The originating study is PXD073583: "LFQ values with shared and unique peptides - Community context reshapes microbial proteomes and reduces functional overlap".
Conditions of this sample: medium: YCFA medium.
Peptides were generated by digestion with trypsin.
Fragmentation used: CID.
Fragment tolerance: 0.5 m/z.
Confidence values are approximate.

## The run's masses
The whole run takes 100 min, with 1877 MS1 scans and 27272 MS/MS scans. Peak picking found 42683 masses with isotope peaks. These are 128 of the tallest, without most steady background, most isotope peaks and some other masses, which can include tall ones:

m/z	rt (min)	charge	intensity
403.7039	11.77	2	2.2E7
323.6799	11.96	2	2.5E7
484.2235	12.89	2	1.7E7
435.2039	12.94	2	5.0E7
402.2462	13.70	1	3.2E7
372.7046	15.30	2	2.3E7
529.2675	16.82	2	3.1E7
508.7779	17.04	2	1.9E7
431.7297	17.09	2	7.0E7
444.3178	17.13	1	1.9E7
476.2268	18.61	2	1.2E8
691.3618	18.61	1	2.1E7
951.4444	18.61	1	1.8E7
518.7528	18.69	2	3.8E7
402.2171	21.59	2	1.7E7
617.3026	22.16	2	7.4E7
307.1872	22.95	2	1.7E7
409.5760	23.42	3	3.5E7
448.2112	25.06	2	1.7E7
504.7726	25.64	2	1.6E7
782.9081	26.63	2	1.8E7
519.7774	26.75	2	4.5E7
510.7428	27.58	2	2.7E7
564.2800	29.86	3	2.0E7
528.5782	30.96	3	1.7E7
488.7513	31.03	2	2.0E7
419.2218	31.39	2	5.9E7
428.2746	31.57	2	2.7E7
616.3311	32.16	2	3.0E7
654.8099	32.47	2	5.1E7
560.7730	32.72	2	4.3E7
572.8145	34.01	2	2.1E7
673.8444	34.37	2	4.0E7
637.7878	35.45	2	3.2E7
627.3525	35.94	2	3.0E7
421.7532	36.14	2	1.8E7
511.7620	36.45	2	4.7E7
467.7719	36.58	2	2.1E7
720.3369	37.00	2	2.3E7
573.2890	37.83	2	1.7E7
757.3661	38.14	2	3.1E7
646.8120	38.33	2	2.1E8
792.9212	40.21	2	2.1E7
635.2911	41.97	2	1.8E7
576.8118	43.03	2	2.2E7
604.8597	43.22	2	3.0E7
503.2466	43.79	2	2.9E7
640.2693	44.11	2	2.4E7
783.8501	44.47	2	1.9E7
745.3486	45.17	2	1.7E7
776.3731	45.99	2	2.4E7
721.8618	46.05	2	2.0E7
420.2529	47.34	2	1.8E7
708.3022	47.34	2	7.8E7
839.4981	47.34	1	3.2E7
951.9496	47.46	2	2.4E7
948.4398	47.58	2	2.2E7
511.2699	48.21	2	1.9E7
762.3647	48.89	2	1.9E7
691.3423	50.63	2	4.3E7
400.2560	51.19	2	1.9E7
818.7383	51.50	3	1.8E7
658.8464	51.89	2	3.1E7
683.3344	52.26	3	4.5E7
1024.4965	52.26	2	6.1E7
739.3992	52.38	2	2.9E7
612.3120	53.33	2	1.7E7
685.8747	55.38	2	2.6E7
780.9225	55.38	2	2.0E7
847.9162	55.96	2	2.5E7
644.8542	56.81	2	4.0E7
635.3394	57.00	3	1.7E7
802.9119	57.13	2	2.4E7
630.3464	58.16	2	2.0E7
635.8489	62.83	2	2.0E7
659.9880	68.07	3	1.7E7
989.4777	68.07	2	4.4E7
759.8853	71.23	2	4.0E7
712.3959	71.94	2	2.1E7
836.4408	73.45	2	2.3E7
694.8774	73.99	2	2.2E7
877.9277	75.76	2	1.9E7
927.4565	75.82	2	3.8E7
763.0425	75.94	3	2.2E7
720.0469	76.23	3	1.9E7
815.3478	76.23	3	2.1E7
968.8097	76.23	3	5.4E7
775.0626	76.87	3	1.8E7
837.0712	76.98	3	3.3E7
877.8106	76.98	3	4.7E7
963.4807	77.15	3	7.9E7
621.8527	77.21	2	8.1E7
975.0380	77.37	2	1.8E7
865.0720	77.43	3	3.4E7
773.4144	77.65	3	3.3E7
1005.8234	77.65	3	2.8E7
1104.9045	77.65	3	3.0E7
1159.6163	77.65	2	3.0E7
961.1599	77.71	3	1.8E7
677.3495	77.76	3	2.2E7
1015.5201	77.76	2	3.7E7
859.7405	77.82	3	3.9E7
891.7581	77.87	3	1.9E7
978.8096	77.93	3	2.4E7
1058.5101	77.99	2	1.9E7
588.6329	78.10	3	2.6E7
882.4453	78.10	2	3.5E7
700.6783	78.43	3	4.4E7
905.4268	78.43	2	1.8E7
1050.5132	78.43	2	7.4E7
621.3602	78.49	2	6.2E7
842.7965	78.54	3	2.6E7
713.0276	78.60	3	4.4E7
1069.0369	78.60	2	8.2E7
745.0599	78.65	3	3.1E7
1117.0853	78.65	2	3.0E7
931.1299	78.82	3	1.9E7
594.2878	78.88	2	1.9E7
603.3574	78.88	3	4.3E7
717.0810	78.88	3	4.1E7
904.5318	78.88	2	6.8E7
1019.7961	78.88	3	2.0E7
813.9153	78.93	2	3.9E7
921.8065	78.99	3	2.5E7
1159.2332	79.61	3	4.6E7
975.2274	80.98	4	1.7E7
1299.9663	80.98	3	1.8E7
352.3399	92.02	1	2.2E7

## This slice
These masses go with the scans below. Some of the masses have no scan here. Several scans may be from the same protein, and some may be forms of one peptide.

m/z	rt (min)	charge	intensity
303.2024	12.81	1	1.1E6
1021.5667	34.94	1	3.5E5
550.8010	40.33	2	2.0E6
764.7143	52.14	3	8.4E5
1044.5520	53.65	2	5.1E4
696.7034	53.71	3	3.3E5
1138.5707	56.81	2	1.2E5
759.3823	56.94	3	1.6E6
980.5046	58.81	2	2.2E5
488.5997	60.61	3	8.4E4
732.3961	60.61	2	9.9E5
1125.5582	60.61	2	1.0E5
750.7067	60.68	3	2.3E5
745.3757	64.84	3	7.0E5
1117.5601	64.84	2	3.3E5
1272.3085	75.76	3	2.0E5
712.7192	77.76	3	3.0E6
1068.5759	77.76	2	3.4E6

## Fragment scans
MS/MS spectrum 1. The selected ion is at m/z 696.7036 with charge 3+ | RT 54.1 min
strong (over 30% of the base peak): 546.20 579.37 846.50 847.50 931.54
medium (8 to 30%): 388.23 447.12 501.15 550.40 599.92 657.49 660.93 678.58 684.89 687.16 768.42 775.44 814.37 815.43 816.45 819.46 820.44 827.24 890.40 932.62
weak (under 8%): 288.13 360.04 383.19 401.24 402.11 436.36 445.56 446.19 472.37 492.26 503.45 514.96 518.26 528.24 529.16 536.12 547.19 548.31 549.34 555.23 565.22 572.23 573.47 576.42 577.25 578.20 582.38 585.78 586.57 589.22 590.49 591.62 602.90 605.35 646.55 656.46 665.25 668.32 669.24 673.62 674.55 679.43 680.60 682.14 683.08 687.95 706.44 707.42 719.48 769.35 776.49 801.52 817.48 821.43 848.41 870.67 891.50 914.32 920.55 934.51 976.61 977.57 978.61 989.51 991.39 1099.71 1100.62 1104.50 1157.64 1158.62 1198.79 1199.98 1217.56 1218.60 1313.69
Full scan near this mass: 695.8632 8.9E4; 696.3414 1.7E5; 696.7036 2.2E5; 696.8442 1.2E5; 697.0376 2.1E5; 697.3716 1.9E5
Assignments: 565.22 = y5, 775.44 = y7 +PL, 388.23 = y7++, 890.40 = y8 +D, 989.51 = y9 +V, 1157.64 = y11 +PA, 579.37 = y11++, 660.93 = y12++ +Y, 768.42 = b7, 931.54 = b8 +Y, 1099.71 = b10 +PA, 550.40 = b10++, 1198.79 = b11 +V, 599.92 = b11++, 1313.69 = b12 +D, 657.49 = b12++, 827.24 = b15++ +PLE, 769.35 = b7 isotope, 776.49 = y7 isotope, 891.50 = y8 isotope, 932.62 = b8 isotope, 1100.62 = b10 isotope, 1158.62 = y11 isotope, 1199.98 = b11 isotope
Suggested sequence: KIVEQGIYPAVDPLESSSR
How sure: almost certain, 99%
Protein: ATP synthase subunit beta (atpD, A0A1M6DXH1, Butyrivibrio fibrisolvens)

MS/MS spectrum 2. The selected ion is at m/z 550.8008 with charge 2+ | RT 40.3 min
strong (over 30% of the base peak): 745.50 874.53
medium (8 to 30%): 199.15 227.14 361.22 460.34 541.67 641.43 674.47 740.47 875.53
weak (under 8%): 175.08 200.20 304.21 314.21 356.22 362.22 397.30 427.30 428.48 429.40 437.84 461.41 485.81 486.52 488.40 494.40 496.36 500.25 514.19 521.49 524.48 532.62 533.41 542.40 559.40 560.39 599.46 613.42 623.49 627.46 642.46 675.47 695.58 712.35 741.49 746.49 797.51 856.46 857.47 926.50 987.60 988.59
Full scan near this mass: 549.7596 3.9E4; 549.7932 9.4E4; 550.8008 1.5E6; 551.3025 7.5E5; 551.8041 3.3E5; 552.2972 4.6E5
Assignments: 304.21 = y2 +ER, 361.22 = y3 +G, 460.34 = y4 +V, 559.40 = y5 +V, 674.47 = y6 +D, 745.50 = y7 +A, 874.53 = y8 +E, 437.84 = y8++, 987.60 = y9 +L, 494.40 = y9++, 227.14 = b2 +IL, 356.22 = b3 +E, 427.30 = b4 +A, 641.43 = b6 +DV, 740.47 = b7 +V, 797.51 = b8 +G, 926.50 = b9 +E, 856.46 = y8-H2O, 199.15 = a2, 541.67 = precursor-H2O++, 362.22 = y3 isotope, 428.48 = b4 isotope, 461.41 = y4 isotope, 560.39 = y5 isotope, 642.46 = b6 isotope, 675.47 = y6 isotope, 741.49 = b7 isotope, 746.49 = y7 isotope, 875.53 = y8 isotope, 988.59 = y9 isotope
Suggested sequence: ILEADVVGER
How sure: almost certain, 99%
Protein: ATP synthase subunit beta (atpD, A0A1M6DXH1, Butyrivibrio fibrisolvens)

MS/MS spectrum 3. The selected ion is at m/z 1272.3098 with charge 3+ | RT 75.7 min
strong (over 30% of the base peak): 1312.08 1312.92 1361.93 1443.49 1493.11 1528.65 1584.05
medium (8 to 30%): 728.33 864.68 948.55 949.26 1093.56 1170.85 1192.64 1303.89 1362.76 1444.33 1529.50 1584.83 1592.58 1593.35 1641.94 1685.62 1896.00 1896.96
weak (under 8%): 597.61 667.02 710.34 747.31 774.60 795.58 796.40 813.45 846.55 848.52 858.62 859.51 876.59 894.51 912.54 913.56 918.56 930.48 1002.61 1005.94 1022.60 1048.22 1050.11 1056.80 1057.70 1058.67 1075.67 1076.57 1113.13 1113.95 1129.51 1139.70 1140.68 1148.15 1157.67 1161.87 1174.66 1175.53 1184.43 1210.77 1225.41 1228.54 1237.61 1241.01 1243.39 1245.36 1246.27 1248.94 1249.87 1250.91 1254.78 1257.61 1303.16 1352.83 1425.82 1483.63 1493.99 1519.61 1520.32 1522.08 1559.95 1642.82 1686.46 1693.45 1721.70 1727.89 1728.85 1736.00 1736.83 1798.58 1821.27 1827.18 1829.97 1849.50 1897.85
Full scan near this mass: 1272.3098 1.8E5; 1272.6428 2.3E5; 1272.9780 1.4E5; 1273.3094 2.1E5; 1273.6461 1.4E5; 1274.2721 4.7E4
Assignments: 774.60 = y7, 1002.61 = y9 +LD, 1139.70 = y10 +H, 1210.77 = y11 +A, 1559.95 = y14 +TTF, 1727.89 = y16 +PA, 864.68 = y16++, 1896.00 = y18 +PA, 948.55 = y18++, 1113.13 = y21++ +LTD, 1170.85 = y22++ +D, 1312.08 = y25++ +PAD, 1361.93 = y26++ +V, 1443.49 = y27++ +Y, 1493.11 = y28++ +V, 1528.65 = y29++ +A, 1592.58 = y30++ +Q, 1641.94 = y31++ +V, 1685.62 = y32++ +S, 1736.00 = y33++ +T, 930.48 = b10, 1093.56 = b11 +Y, 1192.64 = b12 +V, 912.54 = b10-H2O, 1174.66 = b12-H2O, 1140.68 = y10 isotope, 1728.85 = y16 isotope, 1896.96 = y18 isotope
Suggested sequence: TGSVTSVQAVYVPADDLTDPAPATTFAHLDAQTVLSR
How sure: almost certain, 99%
Protein: ATP synthase subunit beta (atpD, A0A1M6DXH1, Butyrivibrio fibrisolvens)

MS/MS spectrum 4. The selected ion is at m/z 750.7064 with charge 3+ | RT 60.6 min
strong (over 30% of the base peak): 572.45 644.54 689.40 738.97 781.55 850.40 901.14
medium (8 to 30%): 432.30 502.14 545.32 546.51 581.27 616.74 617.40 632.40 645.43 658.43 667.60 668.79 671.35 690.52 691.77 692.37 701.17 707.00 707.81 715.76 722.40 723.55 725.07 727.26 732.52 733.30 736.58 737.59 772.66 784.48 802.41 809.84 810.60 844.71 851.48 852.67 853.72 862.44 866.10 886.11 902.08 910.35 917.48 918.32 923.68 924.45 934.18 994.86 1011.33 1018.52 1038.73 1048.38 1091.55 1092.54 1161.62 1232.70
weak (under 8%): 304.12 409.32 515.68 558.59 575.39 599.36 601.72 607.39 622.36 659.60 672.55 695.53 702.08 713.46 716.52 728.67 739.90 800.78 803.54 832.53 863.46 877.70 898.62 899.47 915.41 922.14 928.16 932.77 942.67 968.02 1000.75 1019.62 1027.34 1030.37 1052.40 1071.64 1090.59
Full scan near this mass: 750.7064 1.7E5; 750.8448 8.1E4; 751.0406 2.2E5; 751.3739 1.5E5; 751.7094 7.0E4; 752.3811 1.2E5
Assignments: 432.30 = y3 +QER, 545.32 = y4 +L, 632.40 = y5 +S, 689.40 = y6 +G, 802.41 = y7 +L, 917.48 = y8 +D, 1018.52 = y9 +T, 701.17 = y13++, 722.40 = b7, 850.40 = b8 +Q, 1161.62 = b11 +PTL, 581.27 = b11++, 1232.70 = b12 +A, 616.74 = b12++, 667.60 = b13++ +T, 725.07 = b14++ +D, 781.55 = b15++ +L, 809.84 = b16++ +G, 853.72 = b17++ +S, 1038.73 = b20++ +LQE, 671.35 = y6-H2O, 784.48 = y7-H2O, 899.47 = y8-H2O, 572.45 = b11-H2O++, 658.43 = b13-H2O++, 901.14 = b18-H2O++, 672.55 = y6-H2O isotope, 690.52 = y6 isotope, 803.54 = y7 isotope, 851.48 = b8 isotope, 918.32 = y8 isotope, 1019.62 = y9 isotope
Suggested sequence: M(ox)PSAVGYQPTLATDLGSLQER
How sure: almost certain, 99%
Protein: ATP synthase subunit beta (atpD, A0A1M6DXH1, Butyrivibrio fibrisolvens)

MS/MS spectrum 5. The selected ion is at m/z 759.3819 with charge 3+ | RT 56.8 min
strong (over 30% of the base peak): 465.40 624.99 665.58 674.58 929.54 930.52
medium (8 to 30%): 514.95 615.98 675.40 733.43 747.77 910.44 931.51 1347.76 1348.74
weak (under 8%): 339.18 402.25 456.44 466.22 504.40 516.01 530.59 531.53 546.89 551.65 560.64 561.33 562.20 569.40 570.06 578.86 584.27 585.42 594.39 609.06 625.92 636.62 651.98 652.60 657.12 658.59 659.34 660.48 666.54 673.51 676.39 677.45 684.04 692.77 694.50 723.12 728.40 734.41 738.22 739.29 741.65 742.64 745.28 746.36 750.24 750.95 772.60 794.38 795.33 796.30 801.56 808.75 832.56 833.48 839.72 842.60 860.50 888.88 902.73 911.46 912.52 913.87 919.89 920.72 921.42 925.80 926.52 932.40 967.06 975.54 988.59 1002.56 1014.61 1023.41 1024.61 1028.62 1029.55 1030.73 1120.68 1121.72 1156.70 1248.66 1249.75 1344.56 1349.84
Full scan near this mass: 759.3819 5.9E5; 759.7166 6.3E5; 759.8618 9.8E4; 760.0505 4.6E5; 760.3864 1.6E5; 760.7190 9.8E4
Assignments: 561.33 = y5, 733.43 = y7 +GD, 832.56 = y8 +V, 929.54 = y9 +P, 465.40 = y9++, 1028.62 = y10 +V, 514.95 = y10++, 1156.70 = y11 +Q, 578.86 = y11++, 684.04 = y13++ +PI, 747.77 = y15++ +GA, 910.44 = b9, 504.40 = b10++ +P, 1120.68 = b11 +I, 1248.66 = b12 +Q, 624.99 = b12++, 1347.76 = b13 +V, 674.58 = b13++, 723.12 = b14++ +P, 772.60 = b15++ +V, 659.34 = y6-NH3, 615.98 = b12-H2O++, 665.58 = b13-H2O++, 562.20 = y5 isotope, 734.41 = y7 isotope, 930.52 = y9 isotope, 1029.55 = y10 isotope, 1121.72 = b11 isotope, 1348.74 = b13 isotope
Suggested sequence: DMTVHPTGAPIQVPVGDDTLGR
How sure: almost certain, 99%
Protein: ATP synthase subunit beta (atpD, A0A1M6DXH1, Butyrivibrio fibrisolvens)

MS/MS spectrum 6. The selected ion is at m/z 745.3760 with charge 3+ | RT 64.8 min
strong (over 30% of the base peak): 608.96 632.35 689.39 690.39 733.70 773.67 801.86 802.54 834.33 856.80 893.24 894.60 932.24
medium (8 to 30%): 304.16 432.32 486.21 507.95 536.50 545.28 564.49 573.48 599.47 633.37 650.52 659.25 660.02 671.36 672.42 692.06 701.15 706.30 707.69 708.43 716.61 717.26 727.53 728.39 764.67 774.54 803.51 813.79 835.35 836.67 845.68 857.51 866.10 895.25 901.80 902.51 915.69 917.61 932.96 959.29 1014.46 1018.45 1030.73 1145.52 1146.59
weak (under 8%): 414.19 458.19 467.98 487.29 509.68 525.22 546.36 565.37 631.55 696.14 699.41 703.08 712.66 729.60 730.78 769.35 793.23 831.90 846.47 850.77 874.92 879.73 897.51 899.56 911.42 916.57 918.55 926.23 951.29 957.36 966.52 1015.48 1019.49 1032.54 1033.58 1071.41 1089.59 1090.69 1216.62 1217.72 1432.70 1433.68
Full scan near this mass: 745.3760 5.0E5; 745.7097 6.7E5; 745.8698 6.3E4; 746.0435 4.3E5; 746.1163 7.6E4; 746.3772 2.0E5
Relative to scan 4, this peptide measures about 15.99 Da lighter. The peaks in common include scan 4's y3, y4, y5, y6, y7, y8, y9 and y13++. Shifted by that mass, divided by the ion's charge: scan 4's b7 to 706.30, b8 to 834.33, b11 to 1145.52, b11++ to 573.48, b12 to 1216.62.
Assignments: 304.16 = y2 +ER, 432.32 = y3 +Q, 545.28 = y4 +L, 632.35 = y5 +S, 689.39 = y6 +G, 802.54 = y7 +L, 917.61 = y8 +D, 1018.45 = y9 +T, 1089.59 = y10 +A, 701.15 = y13++ +PTL, 874.92 = y16++ +GYQ, 486.21 = b5, 706.30 = b7 +GY, 834.33 = b8 +Q, 1032.54 = b10 +PT, 1145.52 = b11 +L, 573.48 = b11++, 1216.62 = b12 +A, 608.96 = b12++, 659.25 = b13++ +T, 1432.70 = b14 +D, 717.26 = b14++, 773.67 = b15++ +L, 801.86 = b16++ +G, 845.68 = b17++ +S, 1030.73 = b20++ +LQE, 414.19 = y3-H2O, 671.36 = y6-H2O, 899.56 = y8-H2O, 536.50 = y10-H2O++, 692.06 = y13-H2O++, 866.10 = y16-H2O++, 915.69 = y17-H2O++, 525.22 = b6-H2O, 1014.46 = b10-H2O, 507.95 = b10-H2O++, 564.49 = b11-H2O++, 650.52 = b13-H2O++, 836.67 = b17-H2O++, 893.24 = b18-H2O++, 764.67 = b15-H2O++ or y14++, 487.29 = b5 isotope, 546.36 = y4 isotope, 633.37 = y5 isotope, 690.39 = y6 isotope, 803.51 = y7 isotope, 835.35 = b8 isotope, 918.55 = y8 isotope, 1019.49 = y9 isotope, 1033.58 = b10 isotope, 1090.69 = y10 isotope, 1146.59 = b11 isotope, 1433.68 = b14 isotope
Suggested sequence: MPSAVGYQPTLATDLGSLQER
How sure: almost certain, 99%
Protein: ATP synthase subunit beta (atpD, A0A1M6DXH1, Butyrivibrio fibrisolvens)

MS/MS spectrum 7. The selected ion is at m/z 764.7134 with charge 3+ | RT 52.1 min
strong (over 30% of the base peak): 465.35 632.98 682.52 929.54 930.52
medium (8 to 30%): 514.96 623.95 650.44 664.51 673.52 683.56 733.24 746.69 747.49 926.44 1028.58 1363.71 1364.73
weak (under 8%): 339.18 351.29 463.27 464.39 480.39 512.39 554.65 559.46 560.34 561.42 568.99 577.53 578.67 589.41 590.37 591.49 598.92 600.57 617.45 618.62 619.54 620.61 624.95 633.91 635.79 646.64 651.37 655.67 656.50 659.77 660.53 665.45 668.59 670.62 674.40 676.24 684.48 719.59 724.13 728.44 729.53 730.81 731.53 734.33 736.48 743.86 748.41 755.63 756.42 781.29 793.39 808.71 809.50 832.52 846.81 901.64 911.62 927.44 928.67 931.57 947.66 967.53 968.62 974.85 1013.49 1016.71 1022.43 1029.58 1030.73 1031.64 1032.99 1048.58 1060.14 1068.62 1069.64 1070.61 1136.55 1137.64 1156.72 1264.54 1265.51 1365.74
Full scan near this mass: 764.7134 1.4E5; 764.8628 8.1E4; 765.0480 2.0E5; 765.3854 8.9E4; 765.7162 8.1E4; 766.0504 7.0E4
Relative to scan 5, this peptide measures about 15.99 Da heavier. Shared peaks include that scan's y5, y7, y8, y9, y9++, y10 and y10++. Moved by the same mass, divided by the ion's charge: scan 5's b9 to 926.44, b10++ to 512.39, b11 to 1136.55, b12 to 1264.54, b12++ to 632.98.
Assignments: 561.42 = y5, 733.24 = y7 +GD, 832.52 = y8 +V, 929.54 = y9 +P, 465.35 = y9++, 1028.58 = y10 +V, 514.96 = y10++, 926.44 = b9, 512.39 = b10++ +P, 1136.55 = b11 +I, 568.99 = b11++, 1264.54 = b12 +Q, 632.98 = b12++, 1363.71 = b13 +V, 682.52 = b13++, 730.81 = b14++ +P, 623.95 = b12-H2O++, 673.52 = b13-H2O++, 734.33 = y7 isotope, 927.44 = b9 isotope, 930.52 = y9 isotope, 1029.58 = y10 isotope, 1137.64 = b11 isotope, 1265.51 = b12 isotope, 1364.73 = b13 isotope
Suggested sequence: DM(ox)TVHPTGAPIQVPVGDDTLGR
How sure: almost certain, 99%
Protein: ATP synthase subunit beta (atpD, A0A1M6DXH1, Butyrivibrio fibrisolvens)

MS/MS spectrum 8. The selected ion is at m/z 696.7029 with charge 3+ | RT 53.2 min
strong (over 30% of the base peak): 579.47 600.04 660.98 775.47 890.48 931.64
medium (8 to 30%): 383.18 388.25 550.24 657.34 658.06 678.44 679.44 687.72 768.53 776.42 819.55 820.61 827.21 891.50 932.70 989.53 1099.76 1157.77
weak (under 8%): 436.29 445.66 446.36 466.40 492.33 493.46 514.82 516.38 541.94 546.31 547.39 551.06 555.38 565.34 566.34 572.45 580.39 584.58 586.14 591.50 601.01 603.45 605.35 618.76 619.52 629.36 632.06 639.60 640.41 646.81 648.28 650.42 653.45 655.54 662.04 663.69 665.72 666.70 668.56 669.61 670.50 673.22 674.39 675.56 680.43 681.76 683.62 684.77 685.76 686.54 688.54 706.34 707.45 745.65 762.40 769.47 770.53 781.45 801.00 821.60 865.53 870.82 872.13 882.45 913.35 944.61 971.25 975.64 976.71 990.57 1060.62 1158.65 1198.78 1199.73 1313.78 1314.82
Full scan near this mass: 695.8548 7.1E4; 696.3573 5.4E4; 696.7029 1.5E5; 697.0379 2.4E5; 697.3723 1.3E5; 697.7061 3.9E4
Same precursor as scan 1. The peaks in common include scan 1's y5, y7, y7++, y8, y9, y11, y11++ and y12++.
Assignments: 436.29 = y4, 565.34 = y5 +E, 678.44 = y6 +L, 775.47 = y7 +P, 388.25 = y7++, 890.48 = y8 +D, 989.53 = y9 +V, 1060.62 = y10 +A, 1157.77 = y11 +P, 579.47 = y11++, 660.98 = y12++ +Y, 655.54 = b6, 768.53 = b7 +I, 931.64 = b8 +Y, 514.82 = b9++ +P, 1099.76 = b10 +A, 550.24 = b10++, 1198.78 = b11 +V, 600.04 = b11++, 1313.78 = b12 +D, 657.34 = b12++, 827.21 = b15++ +PLE, 769.47 = b7 isotope, 776.42 = y7 isotope, 891.50 = y8 isotope, 932.70 = b8 isotope, 990.57 = y9 isotope, 1158.65 = y11 isotope, 1199.73 = b11 isotope, 1314.82 = b12 isotope
Suggested sequence: KIVEQGIYPAVDPLESSSR
How sure: almost certain, 99%
Protein: ATP synthase subunit beta (atpD, A0A1M6DXH1, Butyrivibrio fibrisolvens)

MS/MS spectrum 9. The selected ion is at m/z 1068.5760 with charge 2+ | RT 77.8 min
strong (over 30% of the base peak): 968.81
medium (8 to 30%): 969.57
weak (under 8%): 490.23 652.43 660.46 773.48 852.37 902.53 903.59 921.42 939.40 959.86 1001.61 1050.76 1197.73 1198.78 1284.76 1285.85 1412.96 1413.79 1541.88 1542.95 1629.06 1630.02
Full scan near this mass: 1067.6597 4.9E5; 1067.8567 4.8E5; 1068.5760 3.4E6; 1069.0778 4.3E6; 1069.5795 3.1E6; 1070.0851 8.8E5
Assignments: 660.46 = y6, 773.48 = y7 +I, 902.53 = y8 +E, 1001.61 = y9 +V, 1197.73 = y11 +PV, 1284.76 = y12 +S, 1412.96 = y13 +Q, 1541.88 = y14 +E, 1629.06 = y15 +S, 968.81 = y18++ +PPL, 939.40 = b9, 921.42 = b9-H2O, 1198.78 = y11 isotope, 1285.85 = y12 isotope, 1413.79 = y13 isotope, 1542.95 = y14 isotope, 1630.02 = y15 isotope
Suggested sequence: EAPPLSEQSPVVEILETGIK
How sure: almost certain, 99%
Protein: ATP synthase subunit beta (atpD, A0A1M6DXH1, Butyrivibrio fibrisolvens)

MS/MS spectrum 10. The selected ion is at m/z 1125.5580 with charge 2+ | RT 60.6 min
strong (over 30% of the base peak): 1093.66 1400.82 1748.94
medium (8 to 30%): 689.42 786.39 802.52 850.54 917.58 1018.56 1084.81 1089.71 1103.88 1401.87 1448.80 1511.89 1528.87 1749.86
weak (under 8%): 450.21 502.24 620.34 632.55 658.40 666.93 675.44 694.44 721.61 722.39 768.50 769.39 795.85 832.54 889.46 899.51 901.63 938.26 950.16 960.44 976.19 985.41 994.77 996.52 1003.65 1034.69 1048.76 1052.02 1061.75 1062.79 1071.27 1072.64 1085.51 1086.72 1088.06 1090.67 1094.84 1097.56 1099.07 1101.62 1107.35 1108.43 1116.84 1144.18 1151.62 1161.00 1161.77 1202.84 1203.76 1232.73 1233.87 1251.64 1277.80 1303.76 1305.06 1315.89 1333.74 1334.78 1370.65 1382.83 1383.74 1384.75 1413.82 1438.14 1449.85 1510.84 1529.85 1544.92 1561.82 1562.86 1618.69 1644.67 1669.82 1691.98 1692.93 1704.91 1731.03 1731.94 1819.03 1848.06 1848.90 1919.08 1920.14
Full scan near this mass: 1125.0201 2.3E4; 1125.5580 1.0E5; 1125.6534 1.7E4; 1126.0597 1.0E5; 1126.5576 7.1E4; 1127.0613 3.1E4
The same neutral mass as scan 4, in a different charge state and at about the same time. The peaks in common include that scan's b8, b11, b12, y5, y6, y7, y8 and y9.
Assignments: 632.55 = y5, 689.42 = y6 +G, 802.52 = y7 +L, 917.58 = y8 +D, 1018.56 = y9 +T, 1089.71 = y10 +A, 1202.84 = y11 +L, 1303.76 = y12 +T, 1400.82 = y13 +P, 1528.87 = y14 +Q, 1691.98 = y15 +Y, 1748.94 = y16 +G, 1848.06 = y17 +V, 1003.65 = y19++ +SA, 502.24 = b5, 850.54 = b8 +GYQ, 1161.77 = b11 +PTL, 1232.73 = b12 +A, 1333.74 = b13 +T, 1448.80 = b14 +D, 1561.82 = b15 +L, 1819.03 = b18 +GSL, 899.51 = y8-H2O, 1072.64 = y10-NH3, 1382.83 = y13-H2O, 1510.84 = y14-H2O, 1511.89 = y14-NH3, 1731.03 = y16-H2O, 832.54 = b8-H2O, 1544.92 = b15-NH3, 1090.67 = y10 isotope, 1203.76 = y11 isotope, 1233.87 = b12 isotope, 1334.78 = b13 isotope, 1401.87 = y13 isotope, 1449.85 = b14 isotope, 1529.85 = y14 isotope, 1562.86 = b15 isotope, 1692.93 = y15 isotope, 1749.86 = y16 isotope, 1848.90 = y17 isotope
Suggested sequence: M(ox)PSAVGYQPTLATDLGSLQER
How sure: almost certain, 99%
Protein: ATP synthase subunit beta (atpD, A0A1M6DXH1, Butyrivibrio fibrisolvens)

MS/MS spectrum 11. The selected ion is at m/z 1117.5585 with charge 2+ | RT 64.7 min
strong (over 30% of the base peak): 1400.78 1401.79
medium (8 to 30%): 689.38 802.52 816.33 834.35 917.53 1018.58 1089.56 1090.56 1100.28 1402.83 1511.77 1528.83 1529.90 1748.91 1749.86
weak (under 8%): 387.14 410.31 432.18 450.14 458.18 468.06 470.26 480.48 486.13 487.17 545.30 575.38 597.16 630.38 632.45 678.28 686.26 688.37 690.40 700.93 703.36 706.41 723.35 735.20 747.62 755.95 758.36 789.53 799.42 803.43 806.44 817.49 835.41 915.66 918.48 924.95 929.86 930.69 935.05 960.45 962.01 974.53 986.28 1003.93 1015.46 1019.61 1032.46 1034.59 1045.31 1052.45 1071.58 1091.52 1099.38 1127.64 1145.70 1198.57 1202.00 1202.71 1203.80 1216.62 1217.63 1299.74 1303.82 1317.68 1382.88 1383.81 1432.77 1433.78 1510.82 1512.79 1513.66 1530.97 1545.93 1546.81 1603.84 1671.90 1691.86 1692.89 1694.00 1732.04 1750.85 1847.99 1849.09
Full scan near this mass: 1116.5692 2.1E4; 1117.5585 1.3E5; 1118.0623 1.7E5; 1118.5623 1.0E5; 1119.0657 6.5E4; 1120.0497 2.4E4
The same neutral mass as scan 6, at another charge and at about the same time. Shared peaks include scan 6's y3, y4, y5, y6, y7, y8, y9 and y10.
Assignments: 432.18 = y3 +QER, 545.30 = y4 +L, 632.45 = y5 +S, 689.38 = y6 +G, 802.52 = y7 +L, 917.53 = y8 +D, 1018.58 = y9 +T, 1089.56 = y10 +A, 1202.71 = y11 +L, 1303.82 = y12 +T, 1400.78 = y13 +P, 1528.83 = y14 +Q, 1691.86 = y15 +Y, 1748.91 = y16 +G, 1847.99 = y17 +V, 486.13 = b5, 706.41 = b7 +GY, 834.35 = b8 +Q, 1145.70 = b11 +PTL, 1216.62 = b12 +A, 1317.68 = b13 +T, 1432.77 = b14 +D, 1545.93 = b15 +L, 1382.88 = y13-H2O, 1383.81 = y13-NH3, 1510.82 = y14-H2O, 1511.77 = y14-NH3, 688.37 = b7-H2O, 816.33 = b8-H2O, 1015.46 = b10-NH3, 1127.64 = b11-H2O, 1299.74 = b13-H2O, 458.18 = a5, 678.28 = a7, 806.44 = a8, 690.40 = y6 isotope, 803.43 = y7 isotope, 835.41 = b8 isotope, 918.48 = y8 isotope, 1019.61 = y9 isotope, 1090.56 = y10 isotope, 1203.80 = y11 isotope, 1401.79 = y13 isotope, 1433.78 = b14 isotope, 1512.79 = y14-NH3 isotope, 1529.90 = y14 isotope, 1692.89 = y15 isotope, 1749.86 = y16 isotope
Suggested sequence: MPSAVGYQPTLATDLGSLQER
How sure: almost certain, 99%
Protein: ATP synthase subunit beta (atpD, A0A1M6DXH1, Butyrivibrio fibrisolvens)

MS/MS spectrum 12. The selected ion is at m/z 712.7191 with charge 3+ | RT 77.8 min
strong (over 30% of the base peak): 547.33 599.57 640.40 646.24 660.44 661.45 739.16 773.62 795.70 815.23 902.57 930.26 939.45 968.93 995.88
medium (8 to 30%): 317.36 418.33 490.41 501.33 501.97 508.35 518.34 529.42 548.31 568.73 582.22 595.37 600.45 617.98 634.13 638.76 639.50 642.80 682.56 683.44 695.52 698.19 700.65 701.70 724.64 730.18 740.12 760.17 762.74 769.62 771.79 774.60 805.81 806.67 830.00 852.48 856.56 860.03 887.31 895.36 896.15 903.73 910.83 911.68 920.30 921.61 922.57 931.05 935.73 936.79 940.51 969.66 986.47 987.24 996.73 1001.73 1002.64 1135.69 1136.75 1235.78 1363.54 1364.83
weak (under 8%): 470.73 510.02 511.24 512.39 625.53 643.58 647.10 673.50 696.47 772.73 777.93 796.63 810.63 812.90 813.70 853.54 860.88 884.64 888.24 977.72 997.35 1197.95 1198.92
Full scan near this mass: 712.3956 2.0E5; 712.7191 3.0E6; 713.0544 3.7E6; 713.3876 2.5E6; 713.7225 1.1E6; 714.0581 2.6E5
The same neutral mass as scan 9, at another charge and at about the same time. Shared peaks include that scan's b9, y6, y7, y8, y9 and y18++.
Assignments: 317.36 = y3 +GIK, 418.33 = y4 +T, 547.33 = y5 +E, 660.44 = y6 +L, 773.62 = y7 +I, 902.57 = y8 +E, 1001.73 = y9 +V, 501.33 = y9++, 599.57 = y11++ +PV, 771.79 = y14++ +EQS, 815.23 = y15++ +S, 920.30 = y17++ +PL, 968.93 = y18++ +P, 508.35 = b5, 595.37 = b6 +S, 852.48 = b8 +EQ, 939.45 = b9 +S, 1135.69 = b11 +PV, 617.98 = b12++ +V, 682.56 = b13++ +E, 739.16 = b14++ +I, 795.70 = b15++ +L, 860.03 = b16++ +E, 995.88 = b19++ +TGI, 884.64 = y8-H2O, 510.02 = b10-H2O++, 673.50 = b13-H2O++, 930.26 = b18-H2O++, 548.31 = y5 isotope, 661.45 = y6 isotope, 774.60 = y7 isotope, 853.54 = b8 isotope, 903.73 = y8 isotope, 940.51 = b9 isotope, 1136.75 = b11 isotope
Suggested sequence: EAPPLSEQSPVVEILETGIK
How sure: almost certain, 99%
Protein: ATP synthase subunit beta (atpD, A0A1M6DXH1, Butyrivibrio fibrisolvens)

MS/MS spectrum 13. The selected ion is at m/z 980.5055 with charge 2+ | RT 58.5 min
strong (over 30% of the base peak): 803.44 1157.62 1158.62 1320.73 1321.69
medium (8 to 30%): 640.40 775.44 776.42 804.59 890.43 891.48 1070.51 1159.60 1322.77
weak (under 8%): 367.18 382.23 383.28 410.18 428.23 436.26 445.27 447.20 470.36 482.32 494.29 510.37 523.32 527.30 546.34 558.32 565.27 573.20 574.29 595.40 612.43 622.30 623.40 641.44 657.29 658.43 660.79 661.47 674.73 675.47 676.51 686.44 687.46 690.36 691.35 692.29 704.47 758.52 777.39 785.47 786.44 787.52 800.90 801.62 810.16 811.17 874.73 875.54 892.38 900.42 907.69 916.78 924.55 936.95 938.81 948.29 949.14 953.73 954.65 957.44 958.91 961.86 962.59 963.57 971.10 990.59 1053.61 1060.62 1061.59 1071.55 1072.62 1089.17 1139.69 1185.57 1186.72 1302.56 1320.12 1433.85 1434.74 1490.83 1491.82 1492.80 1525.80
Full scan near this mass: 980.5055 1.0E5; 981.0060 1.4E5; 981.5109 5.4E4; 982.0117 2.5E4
Against scan 8, this peptide measures about 128.09 Da lighter. Shared peaks include scan 8's y4, y7, y8, y10 and y11. Moved by the same mass: scan 8's b6 to 527.30 (b5 here), b7 to 640.40 (b6 here), b8 to 803.44 (b7 here), b11 to 1070.51 (b10 here), b12 to 1185.57 (b11 here).
Assignments: 436.26 = y4, 775.44 = y7 +PLE, 890.43 = y8 +D, 1060.62 = y10 +AV, 1157.62 = y11 +P, 1320.73 = y12 +Y, 1433.85 = y13 +I, 1490.83 = y14 +G, 810.16 = y15++ +Q, 527.30 = b5, 640.40 = b6 +I, 803.44 = b7 +Y, 1070.51 = b10 +PAV, 1185.57 = b11 +D, 622.30 = b6-H2O, 785.47 = b7-H2O, 786.44 = b7-NH3, 641.44 = b6 isotope, 776.42 = y7 isotope, 787.52 = b7-NH3 isotope, 804.59 = b7 isotope, 891.48 = y8 isotope, 1061.59 = y10 isotope, 1071.55 = b10 isotope, 1158.62 = y11 isotope, 1186.72 = b11 isotope, 1321.69 = y12 isotope, 1434.74 = y13 isotope, 1491.82 = y14 isotope
Suggested sequence: IVEQGIYPAVDPLESSSR
How sure: almost certain, 99%
Protein: ATP synthase subunit beta (atpD, A0A1M6DXH1, Butyrivibrio fibrisolvens)

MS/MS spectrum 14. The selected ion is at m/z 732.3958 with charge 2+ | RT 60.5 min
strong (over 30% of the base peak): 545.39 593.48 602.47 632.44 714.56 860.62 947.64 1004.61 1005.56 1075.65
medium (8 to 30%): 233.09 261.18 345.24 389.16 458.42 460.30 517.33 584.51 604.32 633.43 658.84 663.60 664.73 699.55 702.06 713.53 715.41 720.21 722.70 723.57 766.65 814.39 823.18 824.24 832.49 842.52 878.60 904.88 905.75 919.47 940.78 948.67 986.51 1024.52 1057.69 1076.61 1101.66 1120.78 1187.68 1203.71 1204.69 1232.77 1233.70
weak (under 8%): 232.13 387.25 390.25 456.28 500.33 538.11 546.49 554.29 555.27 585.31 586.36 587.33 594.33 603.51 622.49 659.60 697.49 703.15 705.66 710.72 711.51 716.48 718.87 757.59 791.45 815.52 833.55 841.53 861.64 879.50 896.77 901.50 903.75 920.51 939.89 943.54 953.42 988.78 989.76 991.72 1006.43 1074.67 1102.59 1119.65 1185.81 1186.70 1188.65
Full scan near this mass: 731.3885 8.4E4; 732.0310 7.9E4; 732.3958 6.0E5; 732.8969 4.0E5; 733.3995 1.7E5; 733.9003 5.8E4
Assignments: 232.13 = y2 +GR, 345.24 = y3 +L, 458.42 = y4 +L, 545.39 = y5 +S, 632.44 = y6 +S, 860.62 = y8 +EV, 947.64 = y9 +S, 1004.61 = y10 +G, 1075.65 = y11 +A, 1203.71 = y12 +Q, 602.47 = y12++, 658.84 = y13++ +I, 261.18 = b2 +FI, 389.16 = b3 +Q, 460.30 = b4 +A, 517.33 = b5 +G, 604.32 = b6 +S, 832.49 = b8 +EV, 919.47 = b9 +S, 1119.65 = b11 +SL, 1232.77 = b12 +L, 713.53 = y7-H2O, 842.52 = y8-H2O, 1186.70 = y12-NH3, 593.48 = y12-H2O++, 500.33 = b5-NH3, 814.39 = b8-H2O, 901.50 = b9-H2O, 1101.66 = b11-H2O, 723.57 = precursor-H2O++, 390.25 = b3 isotope, 546.49 = y5 isotope, 633.43 = y6 isotope, 833.55 = b8 isotope, 861.64 = y8 isotope, 920.51 = b9 isotope, 948.67 = y9 isotope, 1005.56 = y10 isotope, 1076.61 = y11 isotope, 1204.69 = y12 isotope, 1233.70 = b12 isotope
Suggested sequence: FIQAGSEVSSLLGR
How sure: almost certain, 99%
Protein: ATP synthase subunit beta (atpD, A0A1M6DXH1, Butyrivibrio fibrisolvens)

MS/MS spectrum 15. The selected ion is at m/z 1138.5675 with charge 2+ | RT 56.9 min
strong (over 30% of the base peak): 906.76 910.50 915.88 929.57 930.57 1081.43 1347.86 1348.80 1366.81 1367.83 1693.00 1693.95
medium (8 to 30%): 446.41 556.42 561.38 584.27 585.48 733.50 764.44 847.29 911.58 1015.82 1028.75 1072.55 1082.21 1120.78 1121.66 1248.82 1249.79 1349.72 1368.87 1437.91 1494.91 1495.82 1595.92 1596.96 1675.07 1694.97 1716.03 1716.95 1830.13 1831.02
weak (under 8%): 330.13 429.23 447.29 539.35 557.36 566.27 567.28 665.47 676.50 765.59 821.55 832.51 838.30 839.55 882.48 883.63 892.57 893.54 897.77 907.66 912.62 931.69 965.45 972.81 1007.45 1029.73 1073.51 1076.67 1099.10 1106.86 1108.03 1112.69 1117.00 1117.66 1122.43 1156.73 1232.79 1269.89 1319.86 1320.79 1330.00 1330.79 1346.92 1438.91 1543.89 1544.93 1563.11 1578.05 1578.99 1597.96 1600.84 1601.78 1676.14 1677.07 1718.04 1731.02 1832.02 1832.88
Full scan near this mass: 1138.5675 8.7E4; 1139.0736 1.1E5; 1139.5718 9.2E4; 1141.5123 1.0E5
The same neutral mass as scan 5, at another charge and at about the same time. The peaks in common include that scan's b12, b13, y5, y7, y8, y9, y10 and y11.
Assignments: 446.41 = y4, 561.38 = y5 +D, 676.50 = y6 +D, 733.50 = y7 +G, 832.51 = y8 +V, 929.57 = y9 +P, 1028.75 = y10 +V, 1156.73 = y11 +Q, 1269.89 = y12 +I, 1366.81 = y13 +P, 1437.91 = y14 +A, 1494.91 = y15 +G, 1595.92 = y16 +T, 1693.00 = y17 +P, 847.29 = y17++, 1830.13 = y18 +H, 915.88 = y18++, 1015.82 = y20++ +TV, 1081.43 = y21++ +M, 584.27 = b5, 839.55 = b8 +PTG, 910.50 = b9 +A, 1007.45 = b10 +P, 1120.78 = b11 +I, 1248.82 = b12 +Q, 1347.86 = b13 +V, 1543.89 = b15 +PV, 1600.84 = b16 +G, 1716.03 = b17 +D, 1831.02 = b18 +D, 1578.05 = y16-H2O, 1578.99 = y16-NH3, 1675.07 = y17-H2O, 906.76 = y18-H2O++, 330.13 = b3-H2O, 566.27 = b5-H2O, 764.44 = b7-H2O, 821.55 = b8-H2O, 892.57 = b9-H2O, 556.42 = a5, 882.48 = a9, 1319.86 = a13, 765.59 = b7-H2O isotope, 911.58 = b9 isotope, 930.57 = y9 isotope, 1029.73 = y10 isotope, 1249.79 = b12 isotope, 1348.80 = b13 isotope, 1367.83 = y13 isotope, 1438.91 = y14 isotope, 1495.82 = y15 isotope, 1596.96 = y16 isotope, 1601.78 = b16 isotope, 1676.14 = y17-H2O isotope, 1693.95 = y17 isotope, 1716.95 = b17 isotope, 1832.02 = b18 isotope
Suggested sequence: DMTVHPTGAPIQVPVGDDTLGR
How sure: almost certain, 99%
Protein: ATP synthase subunit beta (atpD, A0A1M6DXH1, Butyrivibrio fibrisolvens)

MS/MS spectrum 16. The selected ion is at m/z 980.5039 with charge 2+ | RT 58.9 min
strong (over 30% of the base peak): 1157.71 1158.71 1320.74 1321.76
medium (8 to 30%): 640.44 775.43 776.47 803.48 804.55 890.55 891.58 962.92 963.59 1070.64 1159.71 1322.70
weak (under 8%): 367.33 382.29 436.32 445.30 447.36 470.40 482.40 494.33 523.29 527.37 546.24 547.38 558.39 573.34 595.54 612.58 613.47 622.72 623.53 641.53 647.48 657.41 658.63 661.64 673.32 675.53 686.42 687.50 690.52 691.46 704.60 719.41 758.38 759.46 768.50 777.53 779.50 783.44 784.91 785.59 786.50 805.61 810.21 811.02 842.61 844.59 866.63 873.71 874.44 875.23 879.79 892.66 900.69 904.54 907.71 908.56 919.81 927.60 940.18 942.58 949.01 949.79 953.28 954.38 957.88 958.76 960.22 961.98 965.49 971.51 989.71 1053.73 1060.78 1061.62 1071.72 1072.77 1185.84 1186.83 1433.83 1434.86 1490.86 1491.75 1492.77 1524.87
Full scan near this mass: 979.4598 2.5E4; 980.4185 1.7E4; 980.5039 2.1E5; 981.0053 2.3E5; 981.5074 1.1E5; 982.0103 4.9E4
Same precursor as scan 13 and at about the same time. Shared peaks include that scan's b10, b11, y7, y8, y11, y12, y13 and y14.
Assignments: 775.43 = y7, 890.55 = y8 +D, 989.71 = y9 +V, 1157.71 = y11 +PA, 1320.74 = y12 +Y, 1433.83 = y13 +I, 1490.86 = y14 +G, 527.37 = b5, 640.44 = b6 +I, 803.48 = b7 +Y, 900.69 = b8 +P, 1070.64 = b10 +AV, 1185.84 = b11 +D, 1524.87 = b14 +PLE, 758.38 = y7-NH3, 623.53 = b6-NH3, 785.59 = b7-H2O, 641.53 = b6 isotope, 759.46 = y7-NH3 isotope, 776.47 = y7 isotope, 804.55 = b7 isotope, 891.58 = y8 isotope, 1071.72 = b10 isotope, 1158.71 = y11 isotope, 1186.83 = b11 isotope, 1321.76 = y12 isotope, 1434.86 = y13 isotope, 1491.75 = y14 isotope
Suggested sequence: IVEQGIYPAVDPLESSSR
How sure: almost certain, 99%
Protein: ATP synthase subunit beta (atpD, A0A1M6DXH1, Butyrivibrio fibrisolvens)

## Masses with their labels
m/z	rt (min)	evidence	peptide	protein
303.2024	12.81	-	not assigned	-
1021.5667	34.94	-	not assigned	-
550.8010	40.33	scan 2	ILEADVVGER	atpD
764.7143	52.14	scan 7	DM(ox)TVHPTGAPIQVPVGDDTLGR	atpD
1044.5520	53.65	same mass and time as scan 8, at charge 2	KIVEQGIYPAVDPLESSSR	atpD
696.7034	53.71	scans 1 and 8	KIVEQGIYPAVDPLESSSR	atpD
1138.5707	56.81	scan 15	DMTVHPTGAPIQVPVGDDTLGR	atpD
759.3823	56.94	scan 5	DMTVHPTGAPIQVPVGDDTLGR	atpD
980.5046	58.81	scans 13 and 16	IVEQGIYPAVDPLESSSR	atpD
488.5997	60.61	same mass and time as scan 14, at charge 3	FIQAGSEVSSLLGR	atpD
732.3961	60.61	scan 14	FIQAGSEVSSLLGR	atpD
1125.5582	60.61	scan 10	M(ox)PSAVGYQPTLATDLGSLQER	atpD
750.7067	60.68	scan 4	M(ox)PSAVGYQPTLATDLGSLQER	atpD
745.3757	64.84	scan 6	MPSAVGYQPTLATDLGSLQER	atpD
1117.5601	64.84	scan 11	MPSAVGYQPTLATDLGSLQER	atpD
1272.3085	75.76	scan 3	TGSVTSVQAVYVPADDLTDPAPATTFAHLDAQTVLSR	atpD
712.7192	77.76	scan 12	EAPPLSEQSPVVEILETGIK	atpD
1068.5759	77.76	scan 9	EAPPLSEQSPVVEILETGIK	atpD

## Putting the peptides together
- Scans 1, 2, 3, 4, 5, 6, 7, 8, 9, 10, 11, 12, 13, 14, 15 and 16: 8 peptides of ATP synthase subunit beta (atpD, A0A1M6DXH1, Butyrivibrio fibrisolvens). These scans cover residues 66-87, 113-132, 249-283 and 289-354 of its 462 residues.